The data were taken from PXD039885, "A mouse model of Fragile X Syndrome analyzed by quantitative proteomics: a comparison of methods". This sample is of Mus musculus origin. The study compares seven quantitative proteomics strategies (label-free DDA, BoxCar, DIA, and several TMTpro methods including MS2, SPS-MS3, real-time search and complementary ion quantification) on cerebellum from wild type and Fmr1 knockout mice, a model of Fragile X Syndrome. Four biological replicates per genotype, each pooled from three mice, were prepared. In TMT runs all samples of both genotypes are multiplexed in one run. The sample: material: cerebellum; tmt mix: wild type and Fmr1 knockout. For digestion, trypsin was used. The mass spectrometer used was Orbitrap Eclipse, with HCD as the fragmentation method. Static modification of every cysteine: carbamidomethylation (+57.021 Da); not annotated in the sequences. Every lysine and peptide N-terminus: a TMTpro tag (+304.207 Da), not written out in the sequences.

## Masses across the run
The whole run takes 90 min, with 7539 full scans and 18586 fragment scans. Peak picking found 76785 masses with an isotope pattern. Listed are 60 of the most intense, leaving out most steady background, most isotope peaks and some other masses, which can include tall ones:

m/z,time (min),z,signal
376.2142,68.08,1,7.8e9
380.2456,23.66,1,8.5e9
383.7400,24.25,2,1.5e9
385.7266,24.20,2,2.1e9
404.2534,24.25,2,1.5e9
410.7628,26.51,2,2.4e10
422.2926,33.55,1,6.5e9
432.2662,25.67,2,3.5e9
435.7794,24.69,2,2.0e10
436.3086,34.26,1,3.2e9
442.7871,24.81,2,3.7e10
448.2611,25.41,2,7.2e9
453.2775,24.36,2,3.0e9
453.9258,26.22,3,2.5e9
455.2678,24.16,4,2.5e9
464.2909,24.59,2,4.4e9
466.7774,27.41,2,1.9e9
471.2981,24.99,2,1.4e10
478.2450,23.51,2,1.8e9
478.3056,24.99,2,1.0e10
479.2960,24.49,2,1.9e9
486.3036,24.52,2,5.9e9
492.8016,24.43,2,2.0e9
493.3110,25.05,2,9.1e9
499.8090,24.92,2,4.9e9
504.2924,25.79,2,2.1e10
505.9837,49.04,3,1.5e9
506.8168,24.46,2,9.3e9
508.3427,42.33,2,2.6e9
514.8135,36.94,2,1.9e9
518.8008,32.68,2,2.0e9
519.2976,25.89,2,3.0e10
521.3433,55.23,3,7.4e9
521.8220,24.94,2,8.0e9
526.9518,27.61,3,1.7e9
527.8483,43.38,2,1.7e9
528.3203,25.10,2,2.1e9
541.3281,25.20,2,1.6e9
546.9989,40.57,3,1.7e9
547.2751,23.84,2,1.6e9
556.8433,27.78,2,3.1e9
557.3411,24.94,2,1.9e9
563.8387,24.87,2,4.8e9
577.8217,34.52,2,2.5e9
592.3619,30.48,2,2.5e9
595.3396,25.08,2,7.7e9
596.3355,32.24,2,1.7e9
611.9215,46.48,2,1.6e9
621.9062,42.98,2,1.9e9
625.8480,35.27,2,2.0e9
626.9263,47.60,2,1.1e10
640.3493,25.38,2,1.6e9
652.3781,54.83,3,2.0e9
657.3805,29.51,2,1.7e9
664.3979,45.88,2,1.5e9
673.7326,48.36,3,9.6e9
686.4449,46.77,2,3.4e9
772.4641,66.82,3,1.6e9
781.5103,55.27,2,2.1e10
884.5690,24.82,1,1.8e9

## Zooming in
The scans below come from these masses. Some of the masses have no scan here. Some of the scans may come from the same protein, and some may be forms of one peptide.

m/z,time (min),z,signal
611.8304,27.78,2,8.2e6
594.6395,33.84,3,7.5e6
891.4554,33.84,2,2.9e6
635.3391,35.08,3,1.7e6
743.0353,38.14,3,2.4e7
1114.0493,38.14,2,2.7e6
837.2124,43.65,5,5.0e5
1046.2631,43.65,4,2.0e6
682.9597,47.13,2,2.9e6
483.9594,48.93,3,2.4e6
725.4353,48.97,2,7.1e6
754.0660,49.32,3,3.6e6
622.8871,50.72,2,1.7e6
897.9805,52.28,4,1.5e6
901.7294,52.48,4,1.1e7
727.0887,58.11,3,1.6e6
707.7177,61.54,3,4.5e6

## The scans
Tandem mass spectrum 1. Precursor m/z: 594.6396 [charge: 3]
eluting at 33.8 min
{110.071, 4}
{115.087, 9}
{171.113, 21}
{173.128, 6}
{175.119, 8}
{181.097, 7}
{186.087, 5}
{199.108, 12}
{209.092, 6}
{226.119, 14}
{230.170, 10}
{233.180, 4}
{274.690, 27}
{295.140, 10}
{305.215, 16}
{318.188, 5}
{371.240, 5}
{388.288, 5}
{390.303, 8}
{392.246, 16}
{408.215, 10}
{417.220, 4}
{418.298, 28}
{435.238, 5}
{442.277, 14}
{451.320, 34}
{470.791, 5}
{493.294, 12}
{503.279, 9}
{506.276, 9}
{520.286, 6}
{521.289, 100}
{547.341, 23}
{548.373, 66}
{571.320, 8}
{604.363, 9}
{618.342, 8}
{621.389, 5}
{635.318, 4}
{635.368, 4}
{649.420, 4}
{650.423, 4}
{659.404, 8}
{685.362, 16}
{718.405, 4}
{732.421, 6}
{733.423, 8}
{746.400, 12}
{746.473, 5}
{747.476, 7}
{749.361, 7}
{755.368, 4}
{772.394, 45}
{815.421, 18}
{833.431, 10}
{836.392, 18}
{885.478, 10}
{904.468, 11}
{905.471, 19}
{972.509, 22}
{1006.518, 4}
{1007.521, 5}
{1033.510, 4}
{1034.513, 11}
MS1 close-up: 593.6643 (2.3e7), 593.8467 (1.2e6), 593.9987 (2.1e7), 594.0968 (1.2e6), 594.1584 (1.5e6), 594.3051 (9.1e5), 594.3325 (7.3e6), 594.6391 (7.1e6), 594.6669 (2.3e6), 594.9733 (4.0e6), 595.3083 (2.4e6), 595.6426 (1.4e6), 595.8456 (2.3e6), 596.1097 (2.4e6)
Top hit: SEPQSLSNEALM[Oxidation]R (99%)
From: Diablo IAP-binding mitochondrial protein (Diablo, Q9JIQ3)
Fragment matches: 175.119: y1; 435.238: y3; 506.276: y4; 635.318: y5; 749.361: y6; 836.392: y7; 392.246: b1; 521.289: b2; 618.342: b3; 746.400: b4; 833.431: b5; 371.240: y3-CH4SO; 442.277: y4-CH4SO; 571.320: y5-CH4SO; 685.362: y6-CH4SO; 772.394: y7-CH4SO; 885.478: y8-CH4SO; 972.509: y9-CH4SO; 503.279: b2-H2O; 815.421: b5-H2O; 493.294: a2; 718.405: a4; 305.215: tag ion

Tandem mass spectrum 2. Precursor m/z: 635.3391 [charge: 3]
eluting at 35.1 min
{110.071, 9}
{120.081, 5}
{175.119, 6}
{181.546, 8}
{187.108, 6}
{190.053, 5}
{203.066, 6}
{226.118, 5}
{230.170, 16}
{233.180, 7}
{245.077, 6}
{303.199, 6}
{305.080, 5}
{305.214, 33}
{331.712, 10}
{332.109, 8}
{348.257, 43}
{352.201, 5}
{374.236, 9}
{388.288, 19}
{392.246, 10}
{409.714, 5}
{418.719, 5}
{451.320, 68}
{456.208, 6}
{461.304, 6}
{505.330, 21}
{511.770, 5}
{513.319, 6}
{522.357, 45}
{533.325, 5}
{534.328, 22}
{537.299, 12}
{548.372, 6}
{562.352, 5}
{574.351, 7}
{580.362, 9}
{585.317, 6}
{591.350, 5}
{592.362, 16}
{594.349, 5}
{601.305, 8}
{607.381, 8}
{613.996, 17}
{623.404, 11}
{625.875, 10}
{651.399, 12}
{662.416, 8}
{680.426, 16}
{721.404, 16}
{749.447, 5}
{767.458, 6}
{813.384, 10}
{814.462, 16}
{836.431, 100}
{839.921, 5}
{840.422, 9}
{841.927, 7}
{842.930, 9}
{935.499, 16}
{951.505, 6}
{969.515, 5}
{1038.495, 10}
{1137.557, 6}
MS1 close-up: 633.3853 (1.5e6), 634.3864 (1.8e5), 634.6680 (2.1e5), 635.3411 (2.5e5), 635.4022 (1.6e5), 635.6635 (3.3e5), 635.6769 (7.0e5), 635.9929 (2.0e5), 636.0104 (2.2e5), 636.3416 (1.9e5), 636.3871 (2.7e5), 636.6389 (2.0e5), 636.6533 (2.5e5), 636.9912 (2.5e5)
Top hit: SLSEDVSDSGTAK (99%)
From: Histone-lysine N-methyltransferase, H3 lysine-36 specific (Nsd1, O88491)
Fragment matches: 451.320: y1; 522.357: y2; 623.404: y3; 680.426: y4; 767.458: y5; 969.515: y7; 392.246: b1; 505.330: b2; 592.362: b3; 721.404: b4; 836.431: b5; 935.499: b6; 1137.557: b8; 303.199: y3-H2O^2; 662.416: y4-H2O; 331.712: y4-H2O^2; 749.447: y5-H2O; 951.505: y7-H2O; 574.351: b3-H2O; 187.108: internal VS; 203.066: internal SD; 245.077: internal ED; 332.109: internal SED; 305.214: tag ion

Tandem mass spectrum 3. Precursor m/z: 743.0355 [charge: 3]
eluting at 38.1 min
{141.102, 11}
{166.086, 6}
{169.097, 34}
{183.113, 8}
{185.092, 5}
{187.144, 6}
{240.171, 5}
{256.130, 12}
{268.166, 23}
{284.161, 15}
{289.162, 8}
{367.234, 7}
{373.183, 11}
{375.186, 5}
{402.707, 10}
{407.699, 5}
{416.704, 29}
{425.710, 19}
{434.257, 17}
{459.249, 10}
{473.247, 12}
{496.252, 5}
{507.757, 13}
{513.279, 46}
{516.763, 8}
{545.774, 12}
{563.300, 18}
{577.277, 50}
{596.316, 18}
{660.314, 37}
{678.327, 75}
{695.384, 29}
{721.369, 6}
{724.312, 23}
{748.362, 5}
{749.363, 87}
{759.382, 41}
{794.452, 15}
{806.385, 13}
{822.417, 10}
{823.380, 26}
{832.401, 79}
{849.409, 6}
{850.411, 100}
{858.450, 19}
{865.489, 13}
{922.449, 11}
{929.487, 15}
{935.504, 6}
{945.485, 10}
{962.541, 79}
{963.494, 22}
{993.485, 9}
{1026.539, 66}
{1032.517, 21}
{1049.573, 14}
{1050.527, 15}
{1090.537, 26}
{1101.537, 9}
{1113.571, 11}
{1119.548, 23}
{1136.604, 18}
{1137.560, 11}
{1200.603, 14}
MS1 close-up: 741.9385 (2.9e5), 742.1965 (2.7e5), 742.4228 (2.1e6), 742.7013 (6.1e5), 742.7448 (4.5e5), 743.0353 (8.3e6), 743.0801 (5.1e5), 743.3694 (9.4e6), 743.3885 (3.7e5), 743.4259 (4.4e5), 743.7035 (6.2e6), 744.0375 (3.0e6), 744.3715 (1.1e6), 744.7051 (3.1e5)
Top hit: EEDATLSSPAVVM[Oxidation]PTM[Oxidation]GR (99%)
From: Methylmalonate-semialdehyde/malonate-semialdehyde dehydrogenase [acylating], mitochondrial (Aldh6a1, Q9EQ20)
Fragment matches: 577.277: y5; 724.312: y6; 823.380: y7; 922.449: y8; 993.485: y9; 1090.537: y10; 545.774: y10^2; 434.257: b1; 563.300: b2; 678.327: b3; 749.363: b4; 850.411: b5; 963.494: b6; 1050.527: b7; 1137.560: b8; 513.279: y5-CH4SO; 759.382: y7-CH4SO; 858.450: y8-CH4SO; 929.487: y9-CH4SO; 1026.539: y10-CH4SO; 1113.571: y11-CH4SO; 1200.603: y12-CH4SO; 660.314: b3-H2O; 832.401: b5-H2O; 945.485: b6-H2O; 1032.517: b7-H2O; 1119.548: b8-H2O; 721.369: a4; 822.417: a5; 935.504: a6; 141.102: internal PA-CO; 169.097: internal PA; 185.092: internal SP; 256.130: internal SPA; 268.166: internal PAV; 367.234: internal PAVV

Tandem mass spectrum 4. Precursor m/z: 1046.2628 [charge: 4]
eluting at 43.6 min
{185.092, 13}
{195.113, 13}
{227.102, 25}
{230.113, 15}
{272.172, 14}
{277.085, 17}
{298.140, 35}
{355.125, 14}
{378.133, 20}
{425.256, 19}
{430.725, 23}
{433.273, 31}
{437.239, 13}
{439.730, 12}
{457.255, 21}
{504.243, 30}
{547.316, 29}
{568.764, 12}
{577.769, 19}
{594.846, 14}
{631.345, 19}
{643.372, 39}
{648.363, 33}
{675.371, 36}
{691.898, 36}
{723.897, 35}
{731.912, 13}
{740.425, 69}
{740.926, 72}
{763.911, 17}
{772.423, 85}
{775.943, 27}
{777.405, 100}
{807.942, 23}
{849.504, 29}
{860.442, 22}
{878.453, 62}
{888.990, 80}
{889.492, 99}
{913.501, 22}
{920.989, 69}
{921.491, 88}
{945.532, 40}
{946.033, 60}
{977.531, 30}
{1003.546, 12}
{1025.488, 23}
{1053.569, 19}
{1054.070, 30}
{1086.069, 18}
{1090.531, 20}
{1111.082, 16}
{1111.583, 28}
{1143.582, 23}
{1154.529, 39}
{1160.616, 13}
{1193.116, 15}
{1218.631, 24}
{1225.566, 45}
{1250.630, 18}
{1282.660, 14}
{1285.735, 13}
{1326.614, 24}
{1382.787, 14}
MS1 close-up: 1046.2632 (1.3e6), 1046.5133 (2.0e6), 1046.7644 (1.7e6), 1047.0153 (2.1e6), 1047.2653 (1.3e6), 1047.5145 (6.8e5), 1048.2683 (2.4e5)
Top hit: QNTETM[Oxidation]EATTQQDVDTDLPEAPPPPLEPAVM[Oxidation]ARPR (99%)
From: Cell cycle and apoptosis regulator protein 2 (Ccar2, Q8VDP4)
Fragment matches: 272.172: y2; 913.501: y8; 457.255: y8^2; 675.371: y12^2; 723.897: y13^2; 772.423: y14^2; 807.942: y15^2; 920.989: y17^2; 977.531: y18^2; 433.273: b1; 547.316: b2; 648.363: b3; 777.405: b4; 878.453: b5; 1025.488: b6; 1154.529: b7; 1225.566: b8; 1326.614: b9; 849.504: y8-CH4SO; 425.256: y8-CH4SO^2; 1285.735: y12-CH4SO; 643.372: y12-CH4SO^2; 1382.787: y13-CH4SO; 691.898: y13-CH4SO^2; 740.425: y14-CH4SO^2; 763.911: y14-NH3^2; 775.943: y15-CH4SO^2; 888.990: y17-CH4SO^2; 945.532: y18-CH4SO^2; 860.442: b5-H2O; 1090.531: b7-CH4SO; 298.140: internal PEA; 378.133: internal ETM[Oxidation]; 437.239: internal PPLE; 631.345: internal PPPPLE; 740.926: y14-CH4SO^2 13C; 889.492: y17-CH4SO^2 13C; 921.491: y17^2 13C; 946.033: y18-CH4SO^2 13C

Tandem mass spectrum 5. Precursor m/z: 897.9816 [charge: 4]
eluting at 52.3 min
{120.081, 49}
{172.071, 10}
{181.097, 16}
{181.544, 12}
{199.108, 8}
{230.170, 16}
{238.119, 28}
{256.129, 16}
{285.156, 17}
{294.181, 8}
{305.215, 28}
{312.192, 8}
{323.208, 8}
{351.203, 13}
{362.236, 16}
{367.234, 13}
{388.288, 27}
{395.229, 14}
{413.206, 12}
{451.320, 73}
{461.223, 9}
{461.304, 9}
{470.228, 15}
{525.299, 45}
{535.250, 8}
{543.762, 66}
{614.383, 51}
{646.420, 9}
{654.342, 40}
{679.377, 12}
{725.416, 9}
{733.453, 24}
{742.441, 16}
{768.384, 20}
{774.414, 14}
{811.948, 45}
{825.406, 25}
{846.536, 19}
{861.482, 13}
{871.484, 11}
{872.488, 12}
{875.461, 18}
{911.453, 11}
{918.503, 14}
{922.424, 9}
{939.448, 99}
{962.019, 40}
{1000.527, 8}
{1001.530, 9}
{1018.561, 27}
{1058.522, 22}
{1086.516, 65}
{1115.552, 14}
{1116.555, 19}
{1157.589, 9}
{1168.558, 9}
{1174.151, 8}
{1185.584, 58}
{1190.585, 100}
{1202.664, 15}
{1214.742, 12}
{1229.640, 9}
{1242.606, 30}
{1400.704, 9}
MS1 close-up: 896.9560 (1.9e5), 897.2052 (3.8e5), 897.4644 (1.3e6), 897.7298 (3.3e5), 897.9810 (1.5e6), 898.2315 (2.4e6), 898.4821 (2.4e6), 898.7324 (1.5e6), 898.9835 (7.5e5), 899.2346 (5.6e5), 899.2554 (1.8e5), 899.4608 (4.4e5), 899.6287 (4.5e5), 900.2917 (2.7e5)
Top hit: GYENGNFVGPTIISNVKPSMTCYK (99%)
From: Methylmalonate-semialdehyde/malonate-semialdehyde dehydrogenase [acylating], mitochondrial (Aldh6a1, Q9EQ20)
Fragment matches: 451.320: y1; 614.383: y2; 774.414: y3; 875.461: y4; 1190.585: y7; 811.948: y8^2; 861.482: y9^2; 918.503: y10^2; 962.019: y11^2; 1018.561: y12^2; 679.377: y12^3; 1174.151: y15^2; 1202.664: y16^2; 362.236: b1; 525.299: b2; 654.342: b3; 768.384: b4; 825.406: b5; 939.448: b6; 1086.516: b7; 1185.584: b8; 1242.606: b9; 922.424: b6-NH3; 1168.558: b8-NH3; 911.453: a6; 1058.522: a7; 1157.589: a8; 172.071: internal NG; 181.097: internal PT-H2O; 199.108: internal PT; 238.119: internal GPT-H2O; 256.129: internal GPT; 294.181: internal PTI-H2O; 312.192: internal PTI; 646.420: internal NVK; 733.453: internal SNVK; 120.081: F immonium; 305.215: tag ion

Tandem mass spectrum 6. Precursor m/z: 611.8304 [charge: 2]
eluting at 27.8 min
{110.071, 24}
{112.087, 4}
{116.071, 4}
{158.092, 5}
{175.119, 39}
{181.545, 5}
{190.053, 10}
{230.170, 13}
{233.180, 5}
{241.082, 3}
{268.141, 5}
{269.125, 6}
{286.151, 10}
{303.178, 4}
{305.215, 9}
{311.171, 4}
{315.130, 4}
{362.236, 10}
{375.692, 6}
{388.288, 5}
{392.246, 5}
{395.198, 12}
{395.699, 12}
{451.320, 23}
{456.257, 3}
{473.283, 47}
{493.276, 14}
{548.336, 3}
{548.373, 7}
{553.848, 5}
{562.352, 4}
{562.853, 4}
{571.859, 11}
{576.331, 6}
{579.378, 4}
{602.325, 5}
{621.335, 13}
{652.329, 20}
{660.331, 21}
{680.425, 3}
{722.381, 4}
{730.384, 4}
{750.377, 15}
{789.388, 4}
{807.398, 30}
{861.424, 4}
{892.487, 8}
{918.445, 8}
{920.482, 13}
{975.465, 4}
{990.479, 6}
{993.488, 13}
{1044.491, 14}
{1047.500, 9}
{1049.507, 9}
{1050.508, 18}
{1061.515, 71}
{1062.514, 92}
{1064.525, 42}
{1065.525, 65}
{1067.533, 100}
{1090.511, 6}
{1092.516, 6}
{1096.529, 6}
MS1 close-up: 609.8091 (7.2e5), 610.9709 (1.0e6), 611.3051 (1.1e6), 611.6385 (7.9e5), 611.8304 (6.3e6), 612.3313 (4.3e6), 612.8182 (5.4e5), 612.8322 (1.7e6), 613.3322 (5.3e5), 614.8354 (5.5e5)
Top hit: GMQEGLQR (99%)
From: Tetratricopeptide repeat protein 7B (Ttc7b, E9Q6P5)
Fragment matches: 175.119: y1; 303.178: y2; 473.283: y4; 602.325: y5; 730.384: y6; 861.424: y7; 362.236: b1; 493.276: b2; 621.335: b3; 750.377: b4; 807.398: b5; 920.482: b6; 158.092: y1-NH3; 286.151: y2-NH3; 456.257: y4-NH3; 789.388: b5-H2O; 722.381: a4; 892.487: a6; 315.130: internal QEG; 112.087: R-NH3 immonium; 305.215: tag ion

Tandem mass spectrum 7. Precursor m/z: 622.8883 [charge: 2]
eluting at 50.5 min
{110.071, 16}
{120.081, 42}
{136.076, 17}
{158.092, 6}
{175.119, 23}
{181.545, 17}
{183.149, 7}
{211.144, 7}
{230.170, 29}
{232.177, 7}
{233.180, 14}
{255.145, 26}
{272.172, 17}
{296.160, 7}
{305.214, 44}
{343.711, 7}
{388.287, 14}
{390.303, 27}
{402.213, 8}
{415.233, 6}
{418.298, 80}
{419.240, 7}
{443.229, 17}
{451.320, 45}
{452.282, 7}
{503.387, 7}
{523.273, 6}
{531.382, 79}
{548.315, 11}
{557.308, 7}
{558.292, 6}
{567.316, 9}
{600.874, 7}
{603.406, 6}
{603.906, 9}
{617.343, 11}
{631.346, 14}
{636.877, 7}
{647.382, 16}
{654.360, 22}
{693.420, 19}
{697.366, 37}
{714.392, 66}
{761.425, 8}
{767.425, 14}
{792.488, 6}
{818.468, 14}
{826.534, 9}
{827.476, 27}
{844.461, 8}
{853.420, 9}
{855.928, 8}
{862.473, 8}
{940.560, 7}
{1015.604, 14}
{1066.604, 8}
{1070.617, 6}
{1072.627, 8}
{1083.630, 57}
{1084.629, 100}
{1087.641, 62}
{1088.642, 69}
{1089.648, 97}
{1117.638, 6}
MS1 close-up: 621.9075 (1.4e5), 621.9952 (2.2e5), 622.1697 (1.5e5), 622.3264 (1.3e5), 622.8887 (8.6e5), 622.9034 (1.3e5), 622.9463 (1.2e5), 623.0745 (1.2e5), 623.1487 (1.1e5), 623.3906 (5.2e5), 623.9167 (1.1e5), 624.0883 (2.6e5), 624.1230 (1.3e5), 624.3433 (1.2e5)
Top hit: LLPPTFPR (99%)
From: N-alpha-acetyltransferase 35, NatC auxiliary subunit (Naa35, Q6PHQ8)
Fragment matches: 175.119: y1; 272.172: y2; 419.240: y3; 617.343: y5; 714.392: y6; 827.476: y7; 418.298: b1; 531.382: b2; 826.534: b5; 158.092: y1-NH3; 255.145: y2-NH3; 402.213: y3-NH3; 697.366: y6-NH3; 390.303: a1; 503.387: a2; 296.160: internal PPT; 443.229: internal PPTF; 120.081: F immonium; 305.214: tag ion

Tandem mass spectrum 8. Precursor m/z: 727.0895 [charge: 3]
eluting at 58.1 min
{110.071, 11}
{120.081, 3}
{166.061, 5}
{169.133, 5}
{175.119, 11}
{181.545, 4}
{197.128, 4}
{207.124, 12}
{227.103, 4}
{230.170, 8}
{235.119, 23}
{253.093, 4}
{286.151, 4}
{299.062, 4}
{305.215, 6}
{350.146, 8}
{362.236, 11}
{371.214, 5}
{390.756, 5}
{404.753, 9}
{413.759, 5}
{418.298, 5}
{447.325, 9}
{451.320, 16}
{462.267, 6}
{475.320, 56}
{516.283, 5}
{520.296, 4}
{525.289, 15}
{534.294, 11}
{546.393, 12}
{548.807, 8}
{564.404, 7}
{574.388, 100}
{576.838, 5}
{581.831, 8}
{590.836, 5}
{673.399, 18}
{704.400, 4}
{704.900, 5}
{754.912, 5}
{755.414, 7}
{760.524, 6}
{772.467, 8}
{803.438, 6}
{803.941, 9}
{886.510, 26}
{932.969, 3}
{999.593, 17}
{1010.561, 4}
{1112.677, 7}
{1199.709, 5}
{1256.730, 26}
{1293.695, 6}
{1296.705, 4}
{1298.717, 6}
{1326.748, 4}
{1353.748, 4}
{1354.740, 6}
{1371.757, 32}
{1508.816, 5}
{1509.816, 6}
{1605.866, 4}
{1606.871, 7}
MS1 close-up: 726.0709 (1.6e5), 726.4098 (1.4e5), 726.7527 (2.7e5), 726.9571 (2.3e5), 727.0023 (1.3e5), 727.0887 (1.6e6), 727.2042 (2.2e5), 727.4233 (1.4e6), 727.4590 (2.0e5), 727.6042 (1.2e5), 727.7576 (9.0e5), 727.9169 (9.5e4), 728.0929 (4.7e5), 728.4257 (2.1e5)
Top hit: GLVPHN[Deamidated]GSLINVGSLLQR (99%)
From: Cell cycle and apoptosis regulator protein 2 (Ccar2, Q8VDP4)
Fragment matches: 175.119: y1; 673.399: y6; 772.467: y7; 886.510: y8; 999.593: y9; 1112.677: y10; 1199.709: y11; 1256.730: y12; 1371.757: y13; 1508.816: y14; 754.912: y14^2; 1605.866: y15; 803.438: y15^2; 362.236: b1; 475.320: b2; 574.388: b3; 404.753: b5^2; 462.267: b6^2; 534.294: b8^2; 590.836: b9^2; 704.400: b11^2; 286.151: y2-NH3; 1353.748: y13-H2O; 1354.740: y13-NH3; 525.289: b8-H2O^2; 581.831: b9-H2O^2; 447.325: a2; 546.393: a3; 169.133: internal VP-CO; 197.128: internal VP; 207.124: internal PH-CO; 235.119: internal PH; 253.093: internal HN[Deamidated]; 350.146: internal PHN[Deamidated]; 110.071: H immonium; 305.215: tag ion; 704.900: b11^2 13C; 755.414: y14^2 13C; 803.941: y15^2 13C; 1509.816: y14 13C; 1606.871: y15 13C

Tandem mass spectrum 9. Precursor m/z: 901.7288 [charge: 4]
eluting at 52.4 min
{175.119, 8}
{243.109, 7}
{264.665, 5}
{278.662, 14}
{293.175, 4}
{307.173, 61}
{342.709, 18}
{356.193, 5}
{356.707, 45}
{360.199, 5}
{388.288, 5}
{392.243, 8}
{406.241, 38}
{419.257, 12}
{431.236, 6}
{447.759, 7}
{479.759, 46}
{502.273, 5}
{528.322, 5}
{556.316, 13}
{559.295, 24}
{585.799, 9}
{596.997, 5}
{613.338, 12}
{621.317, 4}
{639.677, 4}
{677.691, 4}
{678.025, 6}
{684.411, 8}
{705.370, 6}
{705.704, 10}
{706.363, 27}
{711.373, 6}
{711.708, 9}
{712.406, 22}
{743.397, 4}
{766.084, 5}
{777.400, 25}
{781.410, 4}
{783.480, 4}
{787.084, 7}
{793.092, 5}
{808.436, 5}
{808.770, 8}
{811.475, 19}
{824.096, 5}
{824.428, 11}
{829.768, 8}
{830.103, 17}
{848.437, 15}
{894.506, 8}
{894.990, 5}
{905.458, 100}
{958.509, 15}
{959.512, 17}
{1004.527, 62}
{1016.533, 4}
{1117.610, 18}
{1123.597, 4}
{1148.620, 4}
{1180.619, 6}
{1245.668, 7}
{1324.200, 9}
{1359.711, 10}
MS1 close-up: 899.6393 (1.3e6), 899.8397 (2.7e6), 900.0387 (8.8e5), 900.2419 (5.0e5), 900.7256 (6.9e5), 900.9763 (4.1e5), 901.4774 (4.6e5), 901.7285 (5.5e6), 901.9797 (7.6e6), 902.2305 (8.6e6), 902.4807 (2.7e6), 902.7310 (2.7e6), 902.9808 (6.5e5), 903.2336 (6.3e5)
Top hit: NHGVVM[Oxidation]PDANKENTLNQLVGAAFGAAGQR (99%)
From: Methylmalonate-semialdehyde/malonate-semialdehyde dehydrogenase [acylating], mitochondrial (Aldh6a1, Q9EQ20)
Fragment matches: 175.119: y1; 360.199: y3; 431.236: y4; 502.273: y5; 559.295: y6; 706.363: y7; 777.400: y8; 848.437: y9; 905.458: y10; 1004.527: y11; 1117.610: y12; 1245.668: y13; 1359.711: y14; 419.257: b1; 556.316: b2; 278.662: b2^2; 613.338: b3; 307.173: b3^2; 712.406: b4; 356.707: b4^2; 811.475: b5; 406.241: b5^2; 958.509: b6; 479.759: b6^2; 585.799: b8^2; 621.317: b9^2; 639.677: b12^3; 677.691: b13^3; 711.373: b14^3; 787.084: b16^3; 829.768: b17^3; 894.506: b6-CH4SO; 528.322: a2; 684.411: a4; 783.480: a5; 243.109: internal NQ; 356.193: internal LNQ; 959.512: internal PDANKE; 678.025: b13^3 13C; 711.708: b14^3 13C; 830.103: b17^3 13C

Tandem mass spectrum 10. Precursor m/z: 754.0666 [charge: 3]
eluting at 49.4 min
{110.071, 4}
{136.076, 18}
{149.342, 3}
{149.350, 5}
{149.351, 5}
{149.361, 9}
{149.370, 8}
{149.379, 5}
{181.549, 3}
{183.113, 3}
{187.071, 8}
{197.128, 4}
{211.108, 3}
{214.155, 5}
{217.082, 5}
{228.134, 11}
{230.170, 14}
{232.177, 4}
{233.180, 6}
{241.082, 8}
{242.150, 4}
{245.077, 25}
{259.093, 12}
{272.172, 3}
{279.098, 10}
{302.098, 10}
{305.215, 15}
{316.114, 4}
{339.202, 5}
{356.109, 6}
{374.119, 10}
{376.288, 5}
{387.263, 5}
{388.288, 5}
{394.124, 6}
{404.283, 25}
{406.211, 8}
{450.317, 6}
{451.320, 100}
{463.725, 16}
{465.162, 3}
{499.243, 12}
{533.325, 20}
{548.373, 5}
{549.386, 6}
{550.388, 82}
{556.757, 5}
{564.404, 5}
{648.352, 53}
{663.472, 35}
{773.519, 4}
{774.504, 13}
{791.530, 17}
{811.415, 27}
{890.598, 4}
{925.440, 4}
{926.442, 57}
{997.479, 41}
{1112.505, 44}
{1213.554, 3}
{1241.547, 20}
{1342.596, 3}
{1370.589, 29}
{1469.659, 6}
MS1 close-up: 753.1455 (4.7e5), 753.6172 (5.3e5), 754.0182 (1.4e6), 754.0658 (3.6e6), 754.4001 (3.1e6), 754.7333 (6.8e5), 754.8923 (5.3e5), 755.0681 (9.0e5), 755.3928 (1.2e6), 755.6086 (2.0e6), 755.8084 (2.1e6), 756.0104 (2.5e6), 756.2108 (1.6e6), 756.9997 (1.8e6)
Top hit: VEDYDADEEVQLVK (99%)
From: Basal cell adhesion molecule (Bcam, Q9R069)
Fragment matches: 451.320: y1; 550.388: y2; 663.472: y3; 791.530: y4; 890.598: y5; 404.283: b1; 533.325: b2; 648.352: b3; 811.415: b4; 926.442: b5; 997.479: b6; 1112.505: b7; 1241.547: b8; 1370.589: b9; 1469.659: b10; 773.519: y4-H2O; 774.504: y4-NH3; 376.288: a1; 1213.554: a8; 1342.596: a9; 187.071: internal DA; 214.155: internal QL-CO; 217.082: internal ED-CO; 228.134: internal VQ; 241.082: internal EE-H2O; 242.150: internal QL; 245.077: internal ED; 259.093: internal EE; 279.098: internal DY; 302.098: internal DAD; 316.114: internal ADE; 356.109: internal DEE-H2O; 374.119: internal DEE; 394.124: internal DYD; 465.162: internal DYDA; 136.076: Y immonium; 305.215: tag ion

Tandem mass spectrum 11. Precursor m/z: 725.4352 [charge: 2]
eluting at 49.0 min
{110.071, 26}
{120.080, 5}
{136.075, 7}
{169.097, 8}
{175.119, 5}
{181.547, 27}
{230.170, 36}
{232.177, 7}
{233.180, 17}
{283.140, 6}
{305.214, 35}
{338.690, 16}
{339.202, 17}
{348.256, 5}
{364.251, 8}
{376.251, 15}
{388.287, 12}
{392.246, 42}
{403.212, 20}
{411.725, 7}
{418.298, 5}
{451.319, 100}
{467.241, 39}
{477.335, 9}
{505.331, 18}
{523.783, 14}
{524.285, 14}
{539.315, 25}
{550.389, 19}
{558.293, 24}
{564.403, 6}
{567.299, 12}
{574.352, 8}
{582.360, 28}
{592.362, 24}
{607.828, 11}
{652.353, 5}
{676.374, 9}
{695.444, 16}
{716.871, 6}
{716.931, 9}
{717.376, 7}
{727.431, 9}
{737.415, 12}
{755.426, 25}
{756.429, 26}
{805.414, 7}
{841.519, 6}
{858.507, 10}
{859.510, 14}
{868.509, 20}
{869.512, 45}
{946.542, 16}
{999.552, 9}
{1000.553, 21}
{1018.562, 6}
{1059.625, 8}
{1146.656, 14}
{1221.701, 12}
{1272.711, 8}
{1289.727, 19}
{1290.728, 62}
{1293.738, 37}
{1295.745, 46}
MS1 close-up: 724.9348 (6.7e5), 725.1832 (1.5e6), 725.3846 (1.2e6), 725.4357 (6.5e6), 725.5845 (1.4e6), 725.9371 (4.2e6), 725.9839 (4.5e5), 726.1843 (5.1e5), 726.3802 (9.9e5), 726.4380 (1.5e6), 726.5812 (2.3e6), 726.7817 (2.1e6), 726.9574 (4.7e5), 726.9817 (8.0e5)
Top hit: SLSYLMK (99%)
From: MAGUK p55 subfamily member 3 (Mpp3, O88910)
Fragment matches: 451.319: y1; 582.360: y2; 695.444: y3; 858.507: y4; 392.246: b1; 505.331: b2; 592.362: b3; 755.426: b4; 868.509: b5; 999.552: b6; 574.352: b3-H2O; 737.415: b4-H2O; 364.251: a1; 477.335: a2; 727.431: a4; 136.075: Y immonium; 305.214: tag ion

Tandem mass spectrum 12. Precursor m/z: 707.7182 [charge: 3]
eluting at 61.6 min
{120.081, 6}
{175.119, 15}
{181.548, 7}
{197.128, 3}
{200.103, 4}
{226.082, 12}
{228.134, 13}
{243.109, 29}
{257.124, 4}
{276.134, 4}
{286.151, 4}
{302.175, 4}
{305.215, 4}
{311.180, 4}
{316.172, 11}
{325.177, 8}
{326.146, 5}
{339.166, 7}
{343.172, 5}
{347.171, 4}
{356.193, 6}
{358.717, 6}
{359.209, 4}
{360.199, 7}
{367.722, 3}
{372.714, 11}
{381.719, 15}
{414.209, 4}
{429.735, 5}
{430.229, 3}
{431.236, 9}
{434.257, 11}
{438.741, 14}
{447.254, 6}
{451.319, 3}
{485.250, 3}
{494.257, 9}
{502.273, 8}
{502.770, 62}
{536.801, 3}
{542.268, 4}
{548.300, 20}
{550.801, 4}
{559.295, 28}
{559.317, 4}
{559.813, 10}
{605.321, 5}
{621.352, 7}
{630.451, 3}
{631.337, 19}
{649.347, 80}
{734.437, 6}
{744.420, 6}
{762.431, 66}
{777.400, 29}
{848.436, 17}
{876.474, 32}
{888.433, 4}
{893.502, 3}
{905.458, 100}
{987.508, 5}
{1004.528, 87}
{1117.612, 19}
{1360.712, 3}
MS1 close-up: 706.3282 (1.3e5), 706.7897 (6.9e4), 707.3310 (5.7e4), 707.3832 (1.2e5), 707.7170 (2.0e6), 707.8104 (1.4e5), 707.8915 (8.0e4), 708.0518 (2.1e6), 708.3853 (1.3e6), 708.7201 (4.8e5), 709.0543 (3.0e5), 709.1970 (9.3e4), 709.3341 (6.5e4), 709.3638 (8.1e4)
Relative to scan 9, the neutral mass is about 1482.75 Da lighter. The peaks in common include that scan's y1, y3, y4, y5, y6, y8, y9 and y10.
Top hit: ENTLNQLVGAAFGAAGQR (99%)
From: Methylmalonate-semialdehyde/malonate-semialdehyde dehydrogenase [acylating], mitochondrial (Aldh6a1, Q9EQ20)
Fragment matches: 175.119: y1; 360.199: y3; 431.236: y4; 502.273: y5; 559.295: y6; 777.400: y8; 848.436: y9; 905.458: y10; 502.770: y11^2; 434.257: b1; 548.300: b2; 649.347: b3; 762.431: b4; 876.474: b5; 1004.528: b6; 1117.612: b7; 286.151: y2-NH3; 343.172: y3-NH3; 414.209: y4-NH3; 485.250: y5-NH3; 542.268: y6-NH3; 888.433: y10-NH3; 494.257: y11-NH3^2; 550.801: y12-NH3^2; 631.337: b3-H2O; 744.420: b4-H2O; 987.508: b6-NH3; 621.352: a3; 734.437: a4; 200.103: internal GAA; 228.134: internal LN; 243.109: internal NQ; 257.124: internal AGQ; 276.134: internal AFG; 347.171: internal GAAF; 356.193: internal LNQ; 120.081: F immonium; 305.215: tag ion

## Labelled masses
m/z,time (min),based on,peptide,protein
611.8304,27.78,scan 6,GMQEGLQR,Ttc7b
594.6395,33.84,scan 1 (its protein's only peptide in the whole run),SEPQSLSNEALM[Oxidation]R,Diablo (rests on one peptide)
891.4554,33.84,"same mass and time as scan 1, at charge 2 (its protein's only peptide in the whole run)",SEPQSLSNEALM[Oxidation]R,Diablo (rests on one peptide)
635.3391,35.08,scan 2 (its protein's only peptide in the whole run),SLSEDVSDSGTAK,Nsd1 (rests on one peptide)
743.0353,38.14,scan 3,EEDATLSSPAVVM[Oxidation]PTM[Oxidation]GR,Aldh6a1
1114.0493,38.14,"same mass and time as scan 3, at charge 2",EEDATLSSPAVVM[Oxidation]PTM[Oxidation]GR,Aldh6a1
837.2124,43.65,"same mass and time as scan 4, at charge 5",QNTETM[Oxidation]EATTQQDVDTDLPEAPPPPLEPAVM[Oxidation]ARPR,Ccar2
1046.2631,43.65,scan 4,QNTETM[Oxidation]EATTQQDVDTDLPEAPPPPLEPAVM[Oxidation]ARPR,Ccar2
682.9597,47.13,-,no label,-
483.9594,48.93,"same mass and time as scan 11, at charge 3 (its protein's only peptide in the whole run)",SLSYLMK,Mpp3 (rests on one peptide)
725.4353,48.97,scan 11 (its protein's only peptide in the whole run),SLSYLMK,Mpp3 (rests on one peptide)
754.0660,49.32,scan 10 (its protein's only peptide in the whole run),VEDYDADEEVQLVK,Bcam (rests on one peptide)
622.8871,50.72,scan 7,LLPPTFPR,Naa35
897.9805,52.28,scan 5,GYENGNFVGPTIISNVKPSMTCYK,Aldh6a1
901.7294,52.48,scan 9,NHGVVM[Oxidation]PDANKENTLNQLVGAAFGAAGQR,Aldh6a1
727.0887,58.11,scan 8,GLVPHN[Deamidated]GSLINVGSLLQR,Ccar2
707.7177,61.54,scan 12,ENTLNQLVGAAFGAAGQR,Aldh6a1

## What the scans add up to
- Scans 3, 5, 9 and 12: 4 peptides of Methylmalonate-semialdehyde/malonate-semialdehyde dehydrogenase [acylating], mitochondrial (Aldh6a1, Q9EQ20). These scans cover residues 288-316, 392-415 and 518-535 of its 535 residues.
- Scans 4 and 8: 2 peptides of Cell cycle and apoptosis regulator protein 2 (Ccar2, Q8VDP4). These scans cover residues 479-513 and 800-817 of its 922 residues.